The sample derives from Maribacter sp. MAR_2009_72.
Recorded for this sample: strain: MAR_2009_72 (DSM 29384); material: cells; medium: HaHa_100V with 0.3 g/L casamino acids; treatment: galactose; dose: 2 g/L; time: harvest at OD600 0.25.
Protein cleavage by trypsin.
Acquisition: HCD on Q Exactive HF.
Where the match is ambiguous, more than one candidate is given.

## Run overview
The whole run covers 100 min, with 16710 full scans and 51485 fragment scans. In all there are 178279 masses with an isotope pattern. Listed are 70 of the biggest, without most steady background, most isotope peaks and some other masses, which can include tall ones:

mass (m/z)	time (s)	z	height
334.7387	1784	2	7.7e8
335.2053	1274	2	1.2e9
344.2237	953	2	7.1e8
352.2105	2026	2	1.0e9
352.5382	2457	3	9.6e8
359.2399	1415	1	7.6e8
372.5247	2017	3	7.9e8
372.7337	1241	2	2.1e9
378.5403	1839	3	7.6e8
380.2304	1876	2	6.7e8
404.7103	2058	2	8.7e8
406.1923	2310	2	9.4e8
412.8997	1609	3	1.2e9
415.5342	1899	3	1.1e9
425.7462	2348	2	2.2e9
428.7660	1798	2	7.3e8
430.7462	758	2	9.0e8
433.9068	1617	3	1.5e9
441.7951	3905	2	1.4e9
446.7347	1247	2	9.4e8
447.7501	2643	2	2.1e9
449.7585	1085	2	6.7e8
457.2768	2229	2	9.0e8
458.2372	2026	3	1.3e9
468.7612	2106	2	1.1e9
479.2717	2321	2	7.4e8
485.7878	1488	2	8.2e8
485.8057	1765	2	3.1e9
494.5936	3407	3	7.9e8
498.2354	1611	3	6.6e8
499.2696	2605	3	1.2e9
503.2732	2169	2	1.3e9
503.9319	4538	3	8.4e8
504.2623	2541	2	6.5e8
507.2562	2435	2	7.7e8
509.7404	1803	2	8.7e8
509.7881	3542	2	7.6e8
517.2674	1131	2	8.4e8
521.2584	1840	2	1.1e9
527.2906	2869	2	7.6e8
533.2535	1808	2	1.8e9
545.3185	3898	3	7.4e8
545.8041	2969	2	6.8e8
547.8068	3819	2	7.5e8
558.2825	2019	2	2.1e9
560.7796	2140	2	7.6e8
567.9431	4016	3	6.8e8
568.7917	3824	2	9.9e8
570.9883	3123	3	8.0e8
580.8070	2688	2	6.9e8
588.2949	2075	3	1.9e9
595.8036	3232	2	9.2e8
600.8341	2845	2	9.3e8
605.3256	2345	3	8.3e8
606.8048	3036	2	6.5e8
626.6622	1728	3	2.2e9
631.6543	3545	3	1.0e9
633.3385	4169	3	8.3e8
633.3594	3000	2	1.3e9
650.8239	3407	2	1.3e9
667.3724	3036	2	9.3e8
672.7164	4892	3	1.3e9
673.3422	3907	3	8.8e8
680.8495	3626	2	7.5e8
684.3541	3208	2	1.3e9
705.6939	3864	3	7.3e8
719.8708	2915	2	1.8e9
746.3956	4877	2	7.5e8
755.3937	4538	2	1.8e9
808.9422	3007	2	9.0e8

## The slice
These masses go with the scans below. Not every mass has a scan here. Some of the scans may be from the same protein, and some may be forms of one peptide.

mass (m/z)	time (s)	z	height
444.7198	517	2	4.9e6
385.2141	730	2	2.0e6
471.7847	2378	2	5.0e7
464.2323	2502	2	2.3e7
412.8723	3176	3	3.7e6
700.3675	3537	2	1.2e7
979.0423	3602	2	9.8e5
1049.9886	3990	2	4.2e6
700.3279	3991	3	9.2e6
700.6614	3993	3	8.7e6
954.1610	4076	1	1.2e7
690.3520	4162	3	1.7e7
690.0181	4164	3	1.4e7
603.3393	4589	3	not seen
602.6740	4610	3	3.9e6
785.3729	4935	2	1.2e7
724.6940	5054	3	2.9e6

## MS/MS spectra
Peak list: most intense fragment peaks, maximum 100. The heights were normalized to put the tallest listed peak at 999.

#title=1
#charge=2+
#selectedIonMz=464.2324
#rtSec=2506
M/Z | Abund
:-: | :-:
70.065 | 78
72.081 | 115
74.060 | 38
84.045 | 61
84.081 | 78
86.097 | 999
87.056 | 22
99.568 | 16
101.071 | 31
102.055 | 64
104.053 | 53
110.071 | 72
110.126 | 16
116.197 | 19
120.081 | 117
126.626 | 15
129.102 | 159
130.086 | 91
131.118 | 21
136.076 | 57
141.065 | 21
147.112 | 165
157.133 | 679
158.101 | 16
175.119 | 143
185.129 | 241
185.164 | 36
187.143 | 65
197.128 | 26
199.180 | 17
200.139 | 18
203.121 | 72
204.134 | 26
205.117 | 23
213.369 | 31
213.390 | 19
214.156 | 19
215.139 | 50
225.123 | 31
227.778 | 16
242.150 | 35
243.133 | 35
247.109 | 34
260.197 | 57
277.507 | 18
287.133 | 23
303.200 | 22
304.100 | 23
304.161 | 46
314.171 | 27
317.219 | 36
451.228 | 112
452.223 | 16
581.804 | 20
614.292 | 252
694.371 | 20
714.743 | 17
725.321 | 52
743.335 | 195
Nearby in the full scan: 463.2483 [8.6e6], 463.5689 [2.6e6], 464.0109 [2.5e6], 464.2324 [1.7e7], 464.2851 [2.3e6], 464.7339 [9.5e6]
Best hit: ALEYFER
Est. probability: 0.99
Also possible: none
Peak identities:
86.097,immonium L/I
157.133,a2
614.292,y4
185.129,b2
743.335,y5
175.119,y1
120.081,immonium F
451.228,y3
102.055,immonium E
84.045,immonium E-18
136.076,immonium Y
725.321,y5-18
215.139,internal-LE-28
304.161,y2
243.133,internal-LE
225.123,internal-LE-18
314.171,b3
287.133,y2-17

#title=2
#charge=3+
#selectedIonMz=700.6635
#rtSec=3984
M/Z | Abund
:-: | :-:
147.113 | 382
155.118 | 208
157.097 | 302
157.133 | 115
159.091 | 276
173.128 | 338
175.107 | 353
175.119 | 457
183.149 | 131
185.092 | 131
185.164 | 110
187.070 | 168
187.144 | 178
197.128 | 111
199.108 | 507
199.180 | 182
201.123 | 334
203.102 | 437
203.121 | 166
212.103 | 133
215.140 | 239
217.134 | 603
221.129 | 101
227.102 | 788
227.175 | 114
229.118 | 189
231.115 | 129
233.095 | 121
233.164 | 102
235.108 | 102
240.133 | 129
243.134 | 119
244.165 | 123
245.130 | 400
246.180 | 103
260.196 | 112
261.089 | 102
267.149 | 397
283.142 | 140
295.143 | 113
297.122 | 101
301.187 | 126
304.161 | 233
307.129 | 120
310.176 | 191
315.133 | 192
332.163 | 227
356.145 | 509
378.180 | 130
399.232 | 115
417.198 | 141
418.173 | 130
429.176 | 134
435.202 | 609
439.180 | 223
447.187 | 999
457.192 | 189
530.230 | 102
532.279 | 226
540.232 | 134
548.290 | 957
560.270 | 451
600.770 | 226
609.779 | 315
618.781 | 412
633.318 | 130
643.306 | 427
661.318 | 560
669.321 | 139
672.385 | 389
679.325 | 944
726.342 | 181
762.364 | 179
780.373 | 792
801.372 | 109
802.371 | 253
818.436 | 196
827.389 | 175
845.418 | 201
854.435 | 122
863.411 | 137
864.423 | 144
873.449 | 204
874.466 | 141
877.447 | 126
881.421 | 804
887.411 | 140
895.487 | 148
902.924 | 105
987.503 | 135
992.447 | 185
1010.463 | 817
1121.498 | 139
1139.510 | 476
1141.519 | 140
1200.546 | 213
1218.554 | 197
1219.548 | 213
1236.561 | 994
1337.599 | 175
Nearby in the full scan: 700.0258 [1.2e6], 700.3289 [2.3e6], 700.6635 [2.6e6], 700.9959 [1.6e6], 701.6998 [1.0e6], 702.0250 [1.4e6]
Best hit: TTPFSDITPEETTMIMER via the M+1 peak
Est. probability: 0.99
Also possible: none
Peak identities:
447.187,internal-PFSD
1236.561,y10
548.290,y4
679.325,y5
1010.463,y8
881.421,y7
780.373,y6
227.102,internal-PE
435.202,y3
217.134,internal-PF-28
661.318,y5-18
356.145,internal-PEE
199.108,internal-TP
1139.510,y9
175.119,y1
560.270,internal-PFSDI
203.102,b2
618.781,y10^2
245.130,internal-PF
175.107,a2
201.123,internal-DI-28
609.779,y10-18^2
215.140,internal-IT
304.161,y2
332.163,internal-PFS
1200.546,b11-18
1219.548,y10-17
1218.554,b11
229.118,internal-DI
457.192,internal-TPEE
992.447,y8-18
762.364,b7
187.144,internal-IT-28
1337.599,y11
417.198,internal-SDIT
1121.498,y9-18
863.411,b8
185.092,b2-18
418.173,y3-17
233.095,internal-TM
197.128,internal-IT-18
235.108,internal-FS
261.089,internal-ME

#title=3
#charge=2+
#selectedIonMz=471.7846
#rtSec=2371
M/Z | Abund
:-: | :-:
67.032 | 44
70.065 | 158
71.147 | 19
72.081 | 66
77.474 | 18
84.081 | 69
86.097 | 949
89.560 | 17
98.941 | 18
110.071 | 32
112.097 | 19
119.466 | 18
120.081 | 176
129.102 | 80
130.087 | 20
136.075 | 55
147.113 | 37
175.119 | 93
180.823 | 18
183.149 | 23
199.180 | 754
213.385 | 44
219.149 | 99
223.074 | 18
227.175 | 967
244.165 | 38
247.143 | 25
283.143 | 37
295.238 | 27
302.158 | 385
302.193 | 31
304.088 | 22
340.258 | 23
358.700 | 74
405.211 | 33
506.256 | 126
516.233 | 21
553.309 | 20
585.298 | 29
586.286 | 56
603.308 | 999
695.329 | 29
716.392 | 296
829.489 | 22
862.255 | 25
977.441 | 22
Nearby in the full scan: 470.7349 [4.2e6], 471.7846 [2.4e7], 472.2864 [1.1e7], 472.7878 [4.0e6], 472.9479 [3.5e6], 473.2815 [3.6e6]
Best hit: LLLPTTER
Est. probability: 0.99
Also possible: none
Peak identities:
603.308,y5
227.175,b2
86.097,immonium L/I
199.180,a2
302.158,y5^2
716.392,y6
70.065,immonium P
506.256,y4
175.119,y1
358.700,y6^2
586.286,y5-17
405.211,y3
585.298,y5-18
340.258,b3

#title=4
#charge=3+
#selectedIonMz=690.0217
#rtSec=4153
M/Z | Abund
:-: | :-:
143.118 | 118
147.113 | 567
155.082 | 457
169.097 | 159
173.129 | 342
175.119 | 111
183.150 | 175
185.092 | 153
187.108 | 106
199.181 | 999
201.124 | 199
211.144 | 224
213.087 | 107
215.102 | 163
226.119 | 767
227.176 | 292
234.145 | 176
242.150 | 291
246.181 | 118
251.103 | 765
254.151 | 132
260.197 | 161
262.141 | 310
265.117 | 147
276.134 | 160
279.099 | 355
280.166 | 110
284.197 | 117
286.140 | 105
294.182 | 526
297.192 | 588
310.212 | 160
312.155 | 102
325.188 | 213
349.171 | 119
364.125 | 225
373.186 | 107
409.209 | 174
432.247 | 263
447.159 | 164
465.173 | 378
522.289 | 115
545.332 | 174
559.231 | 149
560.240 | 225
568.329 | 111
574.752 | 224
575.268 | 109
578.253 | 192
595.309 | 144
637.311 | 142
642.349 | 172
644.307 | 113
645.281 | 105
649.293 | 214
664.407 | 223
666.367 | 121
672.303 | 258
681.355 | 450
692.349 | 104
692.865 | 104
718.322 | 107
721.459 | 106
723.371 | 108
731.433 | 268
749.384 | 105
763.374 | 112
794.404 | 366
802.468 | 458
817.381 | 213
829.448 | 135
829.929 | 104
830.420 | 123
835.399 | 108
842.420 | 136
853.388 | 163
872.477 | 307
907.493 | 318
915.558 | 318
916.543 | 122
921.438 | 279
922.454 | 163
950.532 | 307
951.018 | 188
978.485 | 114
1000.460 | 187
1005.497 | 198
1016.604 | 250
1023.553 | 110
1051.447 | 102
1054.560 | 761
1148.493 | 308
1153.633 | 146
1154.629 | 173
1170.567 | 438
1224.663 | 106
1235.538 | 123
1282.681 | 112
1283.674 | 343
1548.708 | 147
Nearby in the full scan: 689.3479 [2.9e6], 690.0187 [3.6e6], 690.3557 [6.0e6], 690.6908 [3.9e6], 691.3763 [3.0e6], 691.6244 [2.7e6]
Best hit: LLGYSNHLGLFSEDIDFK
Est. probability: 0.90
Also possible: none
Peak identities:
199.181,a2
147.113,y1
294.182,y2
1170.567,y10
227.176,b2
921.438,y16^2
1000.460,y8
409.209,y3
853.388,y7
637.311,y5
830.420,b15^2
284.197,b3
522.289,y4
Looks chimeric with: GPAVFLAQFVDSK (2+), giving b2 155.082, b3 226.119, y2 234.145, b4 325.188, y3 349.171, y5 595.309, y6 723.371, y7 794.404, y8 907.493, y9 1054.560, y11 1224.663

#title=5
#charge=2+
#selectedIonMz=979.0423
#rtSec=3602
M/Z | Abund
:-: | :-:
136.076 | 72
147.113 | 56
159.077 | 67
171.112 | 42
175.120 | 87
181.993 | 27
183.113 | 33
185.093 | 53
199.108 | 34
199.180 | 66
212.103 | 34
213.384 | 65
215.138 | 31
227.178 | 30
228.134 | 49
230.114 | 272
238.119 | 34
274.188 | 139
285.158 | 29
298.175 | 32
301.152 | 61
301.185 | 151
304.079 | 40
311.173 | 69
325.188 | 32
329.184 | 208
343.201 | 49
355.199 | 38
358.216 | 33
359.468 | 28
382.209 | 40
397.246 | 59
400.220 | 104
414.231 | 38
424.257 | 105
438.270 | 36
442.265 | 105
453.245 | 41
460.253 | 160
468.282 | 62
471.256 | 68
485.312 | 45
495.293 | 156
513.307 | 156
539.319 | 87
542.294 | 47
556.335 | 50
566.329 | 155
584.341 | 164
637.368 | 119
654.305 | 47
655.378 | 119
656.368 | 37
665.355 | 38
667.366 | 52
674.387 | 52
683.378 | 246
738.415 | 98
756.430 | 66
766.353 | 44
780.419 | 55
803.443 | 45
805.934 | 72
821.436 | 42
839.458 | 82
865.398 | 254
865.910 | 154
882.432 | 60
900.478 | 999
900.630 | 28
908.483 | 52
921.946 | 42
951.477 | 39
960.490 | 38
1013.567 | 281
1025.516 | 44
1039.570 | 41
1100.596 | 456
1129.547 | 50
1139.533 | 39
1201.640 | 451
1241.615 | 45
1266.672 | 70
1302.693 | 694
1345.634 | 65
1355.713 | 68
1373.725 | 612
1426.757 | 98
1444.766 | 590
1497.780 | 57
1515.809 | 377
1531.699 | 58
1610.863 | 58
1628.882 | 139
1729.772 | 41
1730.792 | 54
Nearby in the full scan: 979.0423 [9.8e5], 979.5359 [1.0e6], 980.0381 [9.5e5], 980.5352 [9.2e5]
Best hit: TGAVLAAATTSLPETIGEVR
Est. probability: 0.90
Also possible: none
Peak identities:
900.478,y8
1302.693,y12
1373.725,y13
1444.766,y14
1100.596,y10
1201.640,y11
1515.809,y15
1013.567,y9
230.114,b3
329.184,b4
584.341,b7
460.253,y4
495.293,b6-18
513.307,b6
566.329,b7-18
1628.882,y16
274.188,y2
655.378,b8
637.368,b8-18
424.257,b5-18
442.265,b5
738.415,b9-18
1426.757,y14-18
175.120,y1
839.458,b10-18
805.934,y16-18^2
311.173,b4-18
1355.713,y13-18
159.077,b2
756.430,b9
1610.863,y16-18
1497.780,y15-18
674.387,y6
228.134,internal-GAV
542.294,y10-17^2
485.312,a6
171.112,internal-AV
1039.570,b12-18
656.368,y6-18
212.103,b3-18
298.175,internal-SLP
215.138,internal-TI

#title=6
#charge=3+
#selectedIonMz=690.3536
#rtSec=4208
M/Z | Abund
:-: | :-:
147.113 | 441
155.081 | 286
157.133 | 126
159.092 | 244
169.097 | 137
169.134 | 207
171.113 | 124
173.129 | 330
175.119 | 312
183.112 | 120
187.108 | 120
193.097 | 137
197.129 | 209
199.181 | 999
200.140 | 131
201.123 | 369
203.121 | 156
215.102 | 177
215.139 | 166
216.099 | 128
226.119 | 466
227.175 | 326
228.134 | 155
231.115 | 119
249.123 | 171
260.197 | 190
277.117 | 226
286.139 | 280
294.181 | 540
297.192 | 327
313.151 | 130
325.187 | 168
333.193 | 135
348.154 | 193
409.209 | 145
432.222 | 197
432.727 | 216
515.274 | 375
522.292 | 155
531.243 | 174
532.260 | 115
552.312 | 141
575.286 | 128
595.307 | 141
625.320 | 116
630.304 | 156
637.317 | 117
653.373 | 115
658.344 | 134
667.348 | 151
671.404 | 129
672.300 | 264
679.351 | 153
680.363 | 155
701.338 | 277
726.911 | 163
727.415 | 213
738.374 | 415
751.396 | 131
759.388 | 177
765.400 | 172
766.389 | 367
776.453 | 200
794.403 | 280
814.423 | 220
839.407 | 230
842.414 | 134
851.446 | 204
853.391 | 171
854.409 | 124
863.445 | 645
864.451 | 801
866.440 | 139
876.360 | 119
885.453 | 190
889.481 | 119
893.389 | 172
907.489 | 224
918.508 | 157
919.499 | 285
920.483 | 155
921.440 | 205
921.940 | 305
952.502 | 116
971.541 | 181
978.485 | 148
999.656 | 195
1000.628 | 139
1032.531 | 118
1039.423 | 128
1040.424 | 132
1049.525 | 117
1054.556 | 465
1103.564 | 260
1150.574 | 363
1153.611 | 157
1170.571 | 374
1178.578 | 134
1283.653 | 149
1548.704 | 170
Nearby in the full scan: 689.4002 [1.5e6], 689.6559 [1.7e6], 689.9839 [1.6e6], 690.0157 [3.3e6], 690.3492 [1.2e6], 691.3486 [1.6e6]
Best hit: LLGYSNHLGLFSEDIDFK via the M+1 peak
Est. probability: 0.95
Also possible: none
Peak identities:
199.181,a2
294.181,y2
147.113,y1
1170.571,y10
227.175,b2
921.940,y16^2+i
921.440,y16^2
853.391,y7
522.292,y4
1283.653,y11
409.209,y3
637.317,y5

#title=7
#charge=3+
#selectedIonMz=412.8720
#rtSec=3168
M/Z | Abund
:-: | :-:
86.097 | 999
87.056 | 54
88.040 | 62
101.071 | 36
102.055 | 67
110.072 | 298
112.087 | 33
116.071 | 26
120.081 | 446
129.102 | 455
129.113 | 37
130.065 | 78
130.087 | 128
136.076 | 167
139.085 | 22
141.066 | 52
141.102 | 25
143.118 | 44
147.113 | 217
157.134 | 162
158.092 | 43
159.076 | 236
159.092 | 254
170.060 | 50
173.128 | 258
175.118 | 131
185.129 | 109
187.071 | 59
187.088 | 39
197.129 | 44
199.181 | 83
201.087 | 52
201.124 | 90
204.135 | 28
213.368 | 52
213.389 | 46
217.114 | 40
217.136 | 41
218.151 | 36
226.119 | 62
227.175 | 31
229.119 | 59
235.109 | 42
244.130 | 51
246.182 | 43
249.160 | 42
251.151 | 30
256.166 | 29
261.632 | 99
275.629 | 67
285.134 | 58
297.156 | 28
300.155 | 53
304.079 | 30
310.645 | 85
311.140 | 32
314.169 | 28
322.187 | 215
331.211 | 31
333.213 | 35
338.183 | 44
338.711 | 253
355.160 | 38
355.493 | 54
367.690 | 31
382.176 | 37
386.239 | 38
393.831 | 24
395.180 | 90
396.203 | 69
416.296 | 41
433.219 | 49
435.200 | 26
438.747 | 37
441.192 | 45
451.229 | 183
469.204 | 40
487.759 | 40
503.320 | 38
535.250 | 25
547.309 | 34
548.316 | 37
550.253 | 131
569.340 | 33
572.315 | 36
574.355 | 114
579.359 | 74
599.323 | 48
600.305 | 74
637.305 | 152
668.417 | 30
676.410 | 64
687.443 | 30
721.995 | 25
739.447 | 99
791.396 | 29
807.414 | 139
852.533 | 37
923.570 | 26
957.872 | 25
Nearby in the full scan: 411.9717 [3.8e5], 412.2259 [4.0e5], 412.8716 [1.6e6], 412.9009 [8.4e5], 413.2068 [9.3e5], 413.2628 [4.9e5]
Best hit: DADKGIWEFR
Est. probability: 0.99
Also possible: none
Peak identities:
86.097,immonium L/I
120.081,immonium F
159.092,immonium W
159.076,a2
322.187,y2
451.229,y3
637.305,y4
807.414,y6
175.118,y1
310.645,y4-17^2
102.055,immonium E
88.040,a1
226.119,y3^2
187.071,b2
433.219,y3-18
158.092,y1-17
217.114,y3-18^2
469.204,b5-18
129.113,immonium R
112.087,immonium R-17
Looks chimeric with: HFQHLAGISVK (3+), giving y1 147.113, y2 246.182, b2 285.134, y3 333.213, y5 503.320, b4 550.253, y6 574.355, y7 687.443, b7 791.396

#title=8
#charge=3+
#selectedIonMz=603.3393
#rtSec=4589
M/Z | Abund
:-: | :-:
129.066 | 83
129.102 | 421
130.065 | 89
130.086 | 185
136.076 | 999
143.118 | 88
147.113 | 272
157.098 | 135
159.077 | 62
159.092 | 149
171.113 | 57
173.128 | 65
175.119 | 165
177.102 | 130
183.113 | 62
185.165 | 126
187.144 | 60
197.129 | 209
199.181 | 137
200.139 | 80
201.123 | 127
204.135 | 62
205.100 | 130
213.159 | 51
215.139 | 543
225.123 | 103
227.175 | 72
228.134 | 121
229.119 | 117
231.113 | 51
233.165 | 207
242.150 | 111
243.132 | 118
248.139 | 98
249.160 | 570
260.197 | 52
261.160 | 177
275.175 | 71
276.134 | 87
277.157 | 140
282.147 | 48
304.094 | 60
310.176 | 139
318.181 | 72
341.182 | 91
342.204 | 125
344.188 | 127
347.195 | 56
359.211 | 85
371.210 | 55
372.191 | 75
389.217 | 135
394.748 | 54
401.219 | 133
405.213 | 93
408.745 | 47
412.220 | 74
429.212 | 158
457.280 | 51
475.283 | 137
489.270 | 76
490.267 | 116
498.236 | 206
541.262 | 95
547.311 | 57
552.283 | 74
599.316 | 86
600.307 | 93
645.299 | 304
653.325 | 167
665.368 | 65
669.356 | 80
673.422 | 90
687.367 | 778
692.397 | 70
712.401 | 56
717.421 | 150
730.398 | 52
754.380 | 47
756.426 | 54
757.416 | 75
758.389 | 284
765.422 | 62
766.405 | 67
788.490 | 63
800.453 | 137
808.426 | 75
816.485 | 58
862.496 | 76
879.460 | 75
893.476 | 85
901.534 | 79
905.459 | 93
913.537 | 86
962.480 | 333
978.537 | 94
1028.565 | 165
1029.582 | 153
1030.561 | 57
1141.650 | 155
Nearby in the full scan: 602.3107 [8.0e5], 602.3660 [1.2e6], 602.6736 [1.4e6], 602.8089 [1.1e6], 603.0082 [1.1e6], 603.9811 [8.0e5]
Best hit: YLQFIIDLIPDKAEK via the M+2 peak
Est. probability: 0.99
Also possible: none
Peak identities:
136.076,immonium Y
687.367,y6
249.160,a2
129.102,y1-18
147.113,y1
130.086,y1-17
1028.565,y9
1141.650,y10
277.157,b2
800.453,y7
475.283,y4
389.217,internal-LQF
344.188,y6^2
342.204,internal-IID
541.262,internal-PDKAE
405.213,b3
341.182,internal-PDK
913.537,y8
893.476,b7
669.356,y6-18
489.270,internal-FIID
757.416,b13-17^2
552.283,b4
412.220,internal-PDKA
692.397,y12-18^2
665.368,b5
347.195,y3
756.426,y13-18^2
457.280,y4-18

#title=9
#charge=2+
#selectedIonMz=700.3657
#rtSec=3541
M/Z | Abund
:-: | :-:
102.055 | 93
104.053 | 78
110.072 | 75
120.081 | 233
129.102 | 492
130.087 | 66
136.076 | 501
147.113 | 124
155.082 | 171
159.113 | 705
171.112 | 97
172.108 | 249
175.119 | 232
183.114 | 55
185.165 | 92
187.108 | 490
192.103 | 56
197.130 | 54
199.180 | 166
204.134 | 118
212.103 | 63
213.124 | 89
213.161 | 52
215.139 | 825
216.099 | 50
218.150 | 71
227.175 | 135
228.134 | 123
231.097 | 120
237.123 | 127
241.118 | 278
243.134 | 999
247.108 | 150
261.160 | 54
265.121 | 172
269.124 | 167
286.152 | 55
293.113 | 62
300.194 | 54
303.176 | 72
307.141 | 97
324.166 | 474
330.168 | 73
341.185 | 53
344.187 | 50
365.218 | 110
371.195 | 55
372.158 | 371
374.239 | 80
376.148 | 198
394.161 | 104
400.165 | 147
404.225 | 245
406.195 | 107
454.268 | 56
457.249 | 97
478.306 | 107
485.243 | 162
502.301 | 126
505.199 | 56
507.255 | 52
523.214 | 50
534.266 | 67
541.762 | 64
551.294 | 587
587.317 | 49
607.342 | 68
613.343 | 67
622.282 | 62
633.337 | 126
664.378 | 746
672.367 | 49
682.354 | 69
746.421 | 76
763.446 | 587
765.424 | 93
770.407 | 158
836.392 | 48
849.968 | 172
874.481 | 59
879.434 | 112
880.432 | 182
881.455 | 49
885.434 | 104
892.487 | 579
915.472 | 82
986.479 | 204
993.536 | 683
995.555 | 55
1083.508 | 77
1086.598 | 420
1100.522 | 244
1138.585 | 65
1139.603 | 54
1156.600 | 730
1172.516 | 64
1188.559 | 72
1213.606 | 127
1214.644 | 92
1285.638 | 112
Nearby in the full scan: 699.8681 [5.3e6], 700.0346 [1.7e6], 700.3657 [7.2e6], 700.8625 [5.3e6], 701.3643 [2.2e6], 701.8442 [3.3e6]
Best hit: SVLNTDYELFAK
Est. probability: 0.90
Also possible: none
Peak identities:
159.113,a2
136.076,immonium Y
129.102,y1-18
187.108,b2
1100.522,y9
120.081,immonium F
986.479,y8
770.407,y6
1213.606,y10
147.113,y1
365.218,y3
478.306,y4
885.434,y7
102.055,immonium E
1083.508,y9-17
218.150,y2
607.342,y5
130.087,y1-17
541.762,y9-18^2
300.194,b3
Looks chimeric with: IEYTEVLFTQR (2+), giving y1 175.119, b2 243.134, y2 303.176, y3 404.225, b3 406.195, y4 551.294, y5 664.378, y6 763.446, y7 892.487, y8 993.536, y9 1156.600, y10 1285.638

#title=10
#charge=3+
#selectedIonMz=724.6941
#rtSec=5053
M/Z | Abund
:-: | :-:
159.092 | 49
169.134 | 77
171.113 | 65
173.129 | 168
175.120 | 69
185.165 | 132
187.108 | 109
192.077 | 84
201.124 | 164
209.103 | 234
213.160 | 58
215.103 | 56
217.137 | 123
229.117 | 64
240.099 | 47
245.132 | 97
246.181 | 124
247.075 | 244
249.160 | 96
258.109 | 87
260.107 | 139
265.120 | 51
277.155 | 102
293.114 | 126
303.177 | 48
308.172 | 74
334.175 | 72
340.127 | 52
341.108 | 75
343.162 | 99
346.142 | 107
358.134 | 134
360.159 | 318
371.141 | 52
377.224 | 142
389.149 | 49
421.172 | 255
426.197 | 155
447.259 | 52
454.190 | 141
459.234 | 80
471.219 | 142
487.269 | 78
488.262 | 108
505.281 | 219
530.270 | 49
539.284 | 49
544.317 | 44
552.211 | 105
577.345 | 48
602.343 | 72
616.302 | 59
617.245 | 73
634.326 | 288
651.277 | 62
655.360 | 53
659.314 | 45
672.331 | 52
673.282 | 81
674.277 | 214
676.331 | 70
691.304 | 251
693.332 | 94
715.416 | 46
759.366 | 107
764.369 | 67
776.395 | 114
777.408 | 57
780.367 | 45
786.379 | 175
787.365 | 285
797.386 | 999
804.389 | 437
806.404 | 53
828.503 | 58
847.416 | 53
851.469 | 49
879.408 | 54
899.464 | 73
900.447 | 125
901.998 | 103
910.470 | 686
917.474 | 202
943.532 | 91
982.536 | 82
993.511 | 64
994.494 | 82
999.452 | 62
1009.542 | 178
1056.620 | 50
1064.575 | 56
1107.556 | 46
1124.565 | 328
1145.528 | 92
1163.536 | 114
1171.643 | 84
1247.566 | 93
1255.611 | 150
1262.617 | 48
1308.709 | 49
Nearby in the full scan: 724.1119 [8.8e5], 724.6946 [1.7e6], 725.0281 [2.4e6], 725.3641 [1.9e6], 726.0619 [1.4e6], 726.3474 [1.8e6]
Best hit: QNDIYGILMDVIYEQMVK
Est. probability: 0.99
Also possible: none
Peak identities:
797.386,y6
910.470,y7
804.389,b7
1124.565,y9
360.159,internal-LMD
634.326,y5
787.365,b7-17
421.172,internal-YEQ
691.304,b6
247.075,internal-MD
505.281,y4
674.277,b6-17
917.474,b8
1009.542,y8
786.379,b7-18
201.124,internal-DI-28
1255.611,y10
377.224,y3
471.219,b4
454.190,b4-17
260.107,internal-QM
358.134,b3
185.165,internal-VI-28
293.114,internal-YE
900.447,b8-17
246.181,y2
217.137,internal-LM-28
1163.536,b10
776.395,a7
187.108,internal-DV-28
346.142,internal-MDV
552.211,internal-YEQM
277.155,internal-IY
343.162,internal-NDI
245.132,internal-LM
249.160,internal-IY-28
1145.528,b10-18
258.109,internal-EQ
487.269,y4-18
341.108,b3-17
899.464,b8-18
334.175,internal-IYG
676.331,y11-17^2
171.113,internal-GI
229.117,internal-DI
213.160,internal-VI
215.103,internal-DV
447.259,internal-IYGI
371.141,internal-EQM-18
340.127,b3-18
265.120,internal-YE-28
389.149,internal-EQM
1262.617,b11
240.099,internal-EQ-18
780.367,y6-17
Looks chimeric with: AHVELALEHDIDLLWIGAR (3+), giving y1 175.120, b2 209.103, y3 303.177, b3 308.172, y5 602.343, y7 828.503, y8 943.532, y9 1056.620, y10 1171.643, y11 1308.709

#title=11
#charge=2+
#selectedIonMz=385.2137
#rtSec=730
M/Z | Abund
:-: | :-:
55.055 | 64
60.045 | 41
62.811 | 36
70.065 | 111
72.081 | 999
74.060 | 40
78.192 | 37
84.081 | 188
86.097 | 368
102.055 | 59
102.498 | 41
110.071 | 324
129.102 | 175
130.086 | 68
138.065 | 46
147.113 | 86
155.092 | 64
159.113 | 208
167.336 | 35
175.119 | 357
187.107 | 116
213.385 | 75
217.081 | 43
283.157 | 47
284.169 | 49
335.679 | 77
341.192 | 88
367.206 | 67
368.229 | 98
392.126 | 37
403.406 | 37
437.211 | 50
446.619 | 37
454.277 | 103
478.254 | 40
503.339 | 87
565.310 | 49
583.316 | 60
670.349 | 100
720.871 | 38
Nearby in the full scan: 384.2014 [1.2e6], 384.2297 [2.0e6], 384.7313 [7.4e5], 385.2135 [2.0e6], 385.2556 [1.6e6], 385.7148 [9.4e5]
Best hit: VSELGHK
Est. probability: 0.99
Also possible: none
Peak identities:
72.081,immonium V
86.097,immonium L/I
110.071,immonium H
159.113,a2
84.081,immonium K-17
129.102,y1-18
187.107,b2
454.277,y4
670.349,y6
341.192,y3
147.113,y1
335.679,y6^2
130.086,y1-17
583.316,y5
102.055,immonium E
437.211,internal-ELGH
284.169,y2
565.310,y5-18
283.157,y5-18^2
217.081,internal-SE
60.045,immonium S

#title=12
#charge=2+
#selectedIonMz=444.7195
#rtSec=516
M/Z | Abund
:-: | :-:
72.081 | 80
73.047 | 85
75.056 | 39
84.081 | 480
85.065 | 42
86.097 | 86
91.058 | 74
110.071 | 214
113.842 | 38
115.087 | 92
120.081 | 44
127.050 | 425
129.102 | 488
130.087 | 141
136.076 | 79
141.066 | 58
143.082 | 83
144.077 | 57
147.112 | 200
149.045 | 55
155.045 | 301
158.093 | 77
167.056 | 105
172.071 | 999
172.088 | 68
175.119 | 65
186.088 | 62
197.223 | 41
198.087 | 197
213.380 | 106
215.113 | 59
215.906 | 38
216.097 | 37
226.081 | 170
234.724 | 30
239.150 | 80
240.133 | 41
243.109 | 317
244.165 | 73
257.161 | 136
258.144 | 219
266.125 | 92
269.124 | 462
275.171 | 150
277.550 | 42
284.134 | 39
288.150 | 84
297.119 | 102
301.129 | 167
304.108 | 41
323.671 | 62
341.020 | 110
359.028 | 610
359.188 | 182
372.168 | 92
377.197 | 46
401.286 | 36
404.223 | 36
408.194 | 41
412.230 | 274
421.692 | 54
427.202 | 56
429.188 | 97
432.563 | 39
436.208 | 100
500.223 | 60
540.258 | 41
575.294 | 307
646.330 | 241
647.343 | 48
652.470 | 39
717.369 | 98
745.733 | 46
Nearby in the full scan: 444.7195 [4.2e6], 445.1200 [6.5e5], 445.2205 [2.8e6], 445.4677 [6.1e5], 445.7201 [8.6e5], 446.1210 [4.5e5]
Best hit: GNAAYHQK
Est. probability: 0.99
Also possible: none
Peak identities:
172.071,b2
129.102,y1-18
84.081,immonium K-17
243.109,b3
575.294,y4
155.045,b2-17
412.230,y3
646.330,y5
258.144,y2-17
110.071,immonium H
147.112,y1
359.188,y6^2
226.081,b3-17
301.129,internal-YH
275.171,y2
130.087,y1-17
257.161,y2-18
297.119,b4-17
436.208,prec-17^2
717.369,y6
429.188,internal-YHQ
115.087,internal-AA-28
266.125,internal-HQ
372.168,internal-AYH
288.150,y4^2
143.082,internal-AA
136.076,immonium Y
158.093,internal-NA-28
186.088,internal-NA
323.671,y5^2
500.223,internal-AYHQ
215.113,a3
144.077,a2

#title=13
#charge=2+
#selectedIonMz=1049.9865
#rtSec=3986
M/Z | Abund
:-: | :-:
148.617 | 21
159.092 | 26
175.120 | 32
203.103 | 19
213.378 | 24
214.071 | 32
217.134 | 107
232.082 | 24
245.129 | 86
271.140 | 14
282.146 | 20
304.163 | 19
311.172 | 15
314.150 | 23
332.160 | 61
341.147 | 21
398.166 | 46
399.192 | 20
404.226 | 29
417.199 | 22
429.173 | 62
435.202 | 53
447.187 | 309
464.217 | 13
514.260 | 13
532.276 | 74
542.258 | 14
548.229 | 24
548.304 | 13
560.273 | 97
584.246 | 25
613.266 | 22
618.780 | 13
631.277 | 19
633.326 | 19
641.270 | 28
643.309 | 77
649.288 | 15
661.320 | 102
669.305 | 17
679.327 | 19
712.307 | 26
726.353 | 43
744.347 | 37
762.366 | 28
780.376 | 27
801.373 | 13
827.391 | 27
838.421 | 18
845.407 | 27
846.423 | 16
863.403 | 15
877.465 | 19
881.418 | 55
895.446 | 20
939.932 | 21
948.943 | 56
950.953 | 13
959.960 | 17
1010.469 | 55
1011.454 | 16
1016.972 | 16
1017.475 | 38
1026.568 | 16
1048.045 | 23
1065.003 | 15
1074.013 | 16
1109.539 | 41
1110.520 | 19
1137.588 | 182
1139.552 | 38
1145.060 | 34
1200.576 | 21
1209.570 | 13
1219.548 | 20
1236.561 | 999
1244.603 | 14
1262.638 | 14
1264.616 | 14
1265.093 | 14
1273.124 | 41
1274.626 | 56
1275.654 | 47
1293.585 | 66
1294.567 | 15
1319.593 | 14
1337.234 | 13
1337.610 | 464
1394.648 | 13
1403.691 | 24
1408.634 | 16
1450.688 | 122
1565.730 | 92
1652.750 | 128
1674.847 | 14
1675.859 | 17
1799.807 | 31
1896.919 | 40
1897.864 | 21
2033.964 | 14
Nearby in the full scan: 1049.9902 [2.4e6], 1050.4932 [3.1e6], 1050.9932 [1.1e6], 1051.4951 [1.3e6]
Best hit: TTPFSDITPEETTMIMER
Est. probability: 0.99
Also possible: none
Peak identities:
1236.561,y10
1337.610,y11
447.187,internal-PFSD
1652.750,y14
1450.688,y12
217.134,internal-PF-28
661.320,y5-18
560.273,internal-PFSDI
1565.730,y13
245.129,internal-PF
332.160,internal-PFS
948.943,y16^2
1010.469,y8
881.418,y7
435.202,y3
744.347,b7-18
175.120,y1
1799.807,y15
762.366,b7
780.376,y6
845.407,b8-18
314.150,internal-PFS-18
417.199,y3-18
939.932,y16-18^2
1219.548,y10-17
282.146,b3-18
679.327,y5
304.163,y2
631.277,b6-18
203.103,b2
669.305,y11^2
863.403,b8
649.288,b6
1319.593,b12
618.780,y10^2

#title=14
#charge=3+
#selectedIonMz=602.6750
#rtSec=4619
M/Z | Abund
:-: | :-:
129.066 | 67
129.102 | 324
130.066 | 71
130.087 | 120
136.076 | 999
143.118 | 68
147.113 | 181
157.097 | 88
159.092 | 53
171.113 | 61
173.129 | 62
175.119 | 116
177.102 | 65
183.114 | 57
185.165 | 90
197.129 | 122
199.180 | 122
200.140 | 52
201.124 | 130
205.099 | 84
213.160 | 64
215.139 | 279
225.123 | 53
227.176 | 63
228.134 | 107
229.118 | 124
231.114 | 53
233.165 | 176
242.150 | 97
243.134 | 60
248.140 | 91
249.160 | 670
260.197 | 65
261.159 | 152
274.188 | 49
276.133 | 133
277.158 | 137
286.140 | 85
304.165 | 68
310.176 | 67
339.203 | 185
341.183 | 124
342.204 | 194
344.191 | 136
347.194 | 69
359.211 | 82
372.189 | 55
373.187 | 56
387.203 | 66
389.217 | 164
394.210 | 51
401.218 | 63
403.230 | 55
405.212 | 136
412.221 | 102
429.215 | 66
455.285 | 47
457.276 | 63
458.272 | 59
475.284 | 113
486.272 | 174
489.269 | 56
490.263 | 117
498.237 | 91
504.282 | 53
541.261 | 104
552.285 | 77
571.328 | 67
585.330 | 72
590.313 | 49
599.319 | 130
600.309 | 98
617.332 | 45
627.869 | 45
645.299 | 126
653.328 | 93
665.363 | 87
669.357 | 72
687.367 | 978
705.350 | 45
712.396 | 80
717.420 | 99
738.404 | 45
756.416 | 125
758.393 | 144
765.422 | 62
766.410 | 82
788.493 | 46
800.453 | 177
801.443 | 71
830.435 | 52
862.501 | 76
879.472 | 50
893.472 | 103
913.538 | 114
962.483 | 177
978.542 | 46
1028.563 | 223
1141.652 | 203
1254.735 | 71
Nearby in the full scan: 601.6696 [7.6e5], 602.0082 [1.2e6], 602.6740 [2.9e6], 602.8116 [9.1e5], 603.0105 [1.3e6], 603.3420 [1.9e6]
Best hit: YLQFIIDLIPDKAEK
Est. probability: 0.99
Also possible: none
Peak identities:
136.076,immonium Y
687.367,y6
249.160,a2
129.102,y1-18
1028.563,y9
1141.652,y10
342.204,internal-IID
147.113,y1
800.453,y7
233.165,internal-FI-28
389.217,internal-LQF
261.159,internal-FI
277.158,b2
344.191,y6^2
405.212,b3
276.133,internal-QF
201.124,internal-ID-28
756.416,y13-18^2
229.118,internal-ID
341.183,internal-PDK
199.180,internal-II-28
130.087,y1-17
913.538,y8
475.284,y4
541.261,internal-PDKAE
893.472,b7
412.221,internal-PDKA
242.150,internal-LQ
248.140,internal-QF-28
665.363,b5
552.285,b4
669.357,y6-18
130.066,y2-17^2
1254.735,y11
347.194,y3
571.328,y10^2
387.203,b3-18
227.176,internal-II
457.276,y8^2
765.422,y13^2
489.269,internal-FIID
200.140,internal-KA
590.313,y5
455.285,internal-IIDL
627.869,y11^2

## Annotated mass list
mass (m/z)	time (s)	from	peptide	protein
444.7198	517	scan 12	GNAAYHQK	Glucoamylase (Glucan-1,4-alpha-glucosidase), GH15 family (A0ABY0U898)
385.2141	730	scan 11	VSELGHK	Glucoamylase (Glucan-1,4-alpha-glucosidase), GH15 family (A0ABY0U898)
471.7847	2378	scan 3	LLLPTTER	Glucoamylase (Glucan-1,4-alpha-glucosidase), GH15 family (A0ABY0U898)
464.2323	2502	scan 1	ALEYFER	Glucoamylase (Glucan-1,4-alpha-glucosidase), GH15 family (A0ABY0U898)
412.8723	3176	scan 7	DADKGIWEFR	Glucoamylase (Glucan-1,4-alpha-glucosidase), GH15 family (A0ABY0U898)
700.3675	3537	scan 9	SVLNTDYELFAK	-
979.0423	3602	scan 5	TGAVLAAATTSLPETIGEVR	Glucoamylase (Glucan-1,4-alpha-glucosidase), GH15 family (A0ABY0U898)
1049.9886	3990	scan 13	TTPFSDITPEETTMIMER	-
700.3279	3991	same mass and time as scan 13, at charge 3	TTPFSDITPEETTMIMER	-
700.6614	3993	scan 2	TTPFSDITPEETTMIMER via the M+1 peak	-
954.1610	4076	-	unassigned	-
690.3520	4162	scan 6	LLGYSNHLGLFSEDIDFK via the M+1 peak	Glucoamylase (Glucan-1,4-alpha-glucosidase), GH15 family (A0ABY0U898)
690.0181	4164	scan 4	LLGYSNHLGLFSEDIDFK	Glucoamylase (Glucan-1,4-alpha-glucosidase), GH15 family (A0ABY0U898)
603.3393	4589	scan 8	YLQFIIDLIPDKAEK via the M+2 peak	Glucoamylase (Glucan-1,4-alpha-glucosidase), GH15 family (A0ABY0U898)
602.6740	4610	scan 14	YLQFIIDLIPDKAEK	Glucoamylase (Glucan-1,4-alpha-glucosidase), GH15 family (A0ABY0U898)
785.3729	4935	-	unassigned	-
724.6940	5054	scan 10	QNDIYGILMDVIYEQMVK	Glucoamylase (Glucan-1,4-alpha-glucosidase), GH15 family (A0ABY0U898)

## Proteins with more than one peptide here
- Scans 1, 3, 4, 5, 6, 7, 8, 10, 11, 12 and 14: 9 peptides of Glucoamylase (Glucan-1,4-alpha-glucosidase), GH15 family (SAMN05192545_1027, A0ABY0U898, Maribacter dokdonensis). These scans cover residues 186-193, 237-256, 275-281, 287-301, 334-359, 387-396 and 537-561 of its 600 residues.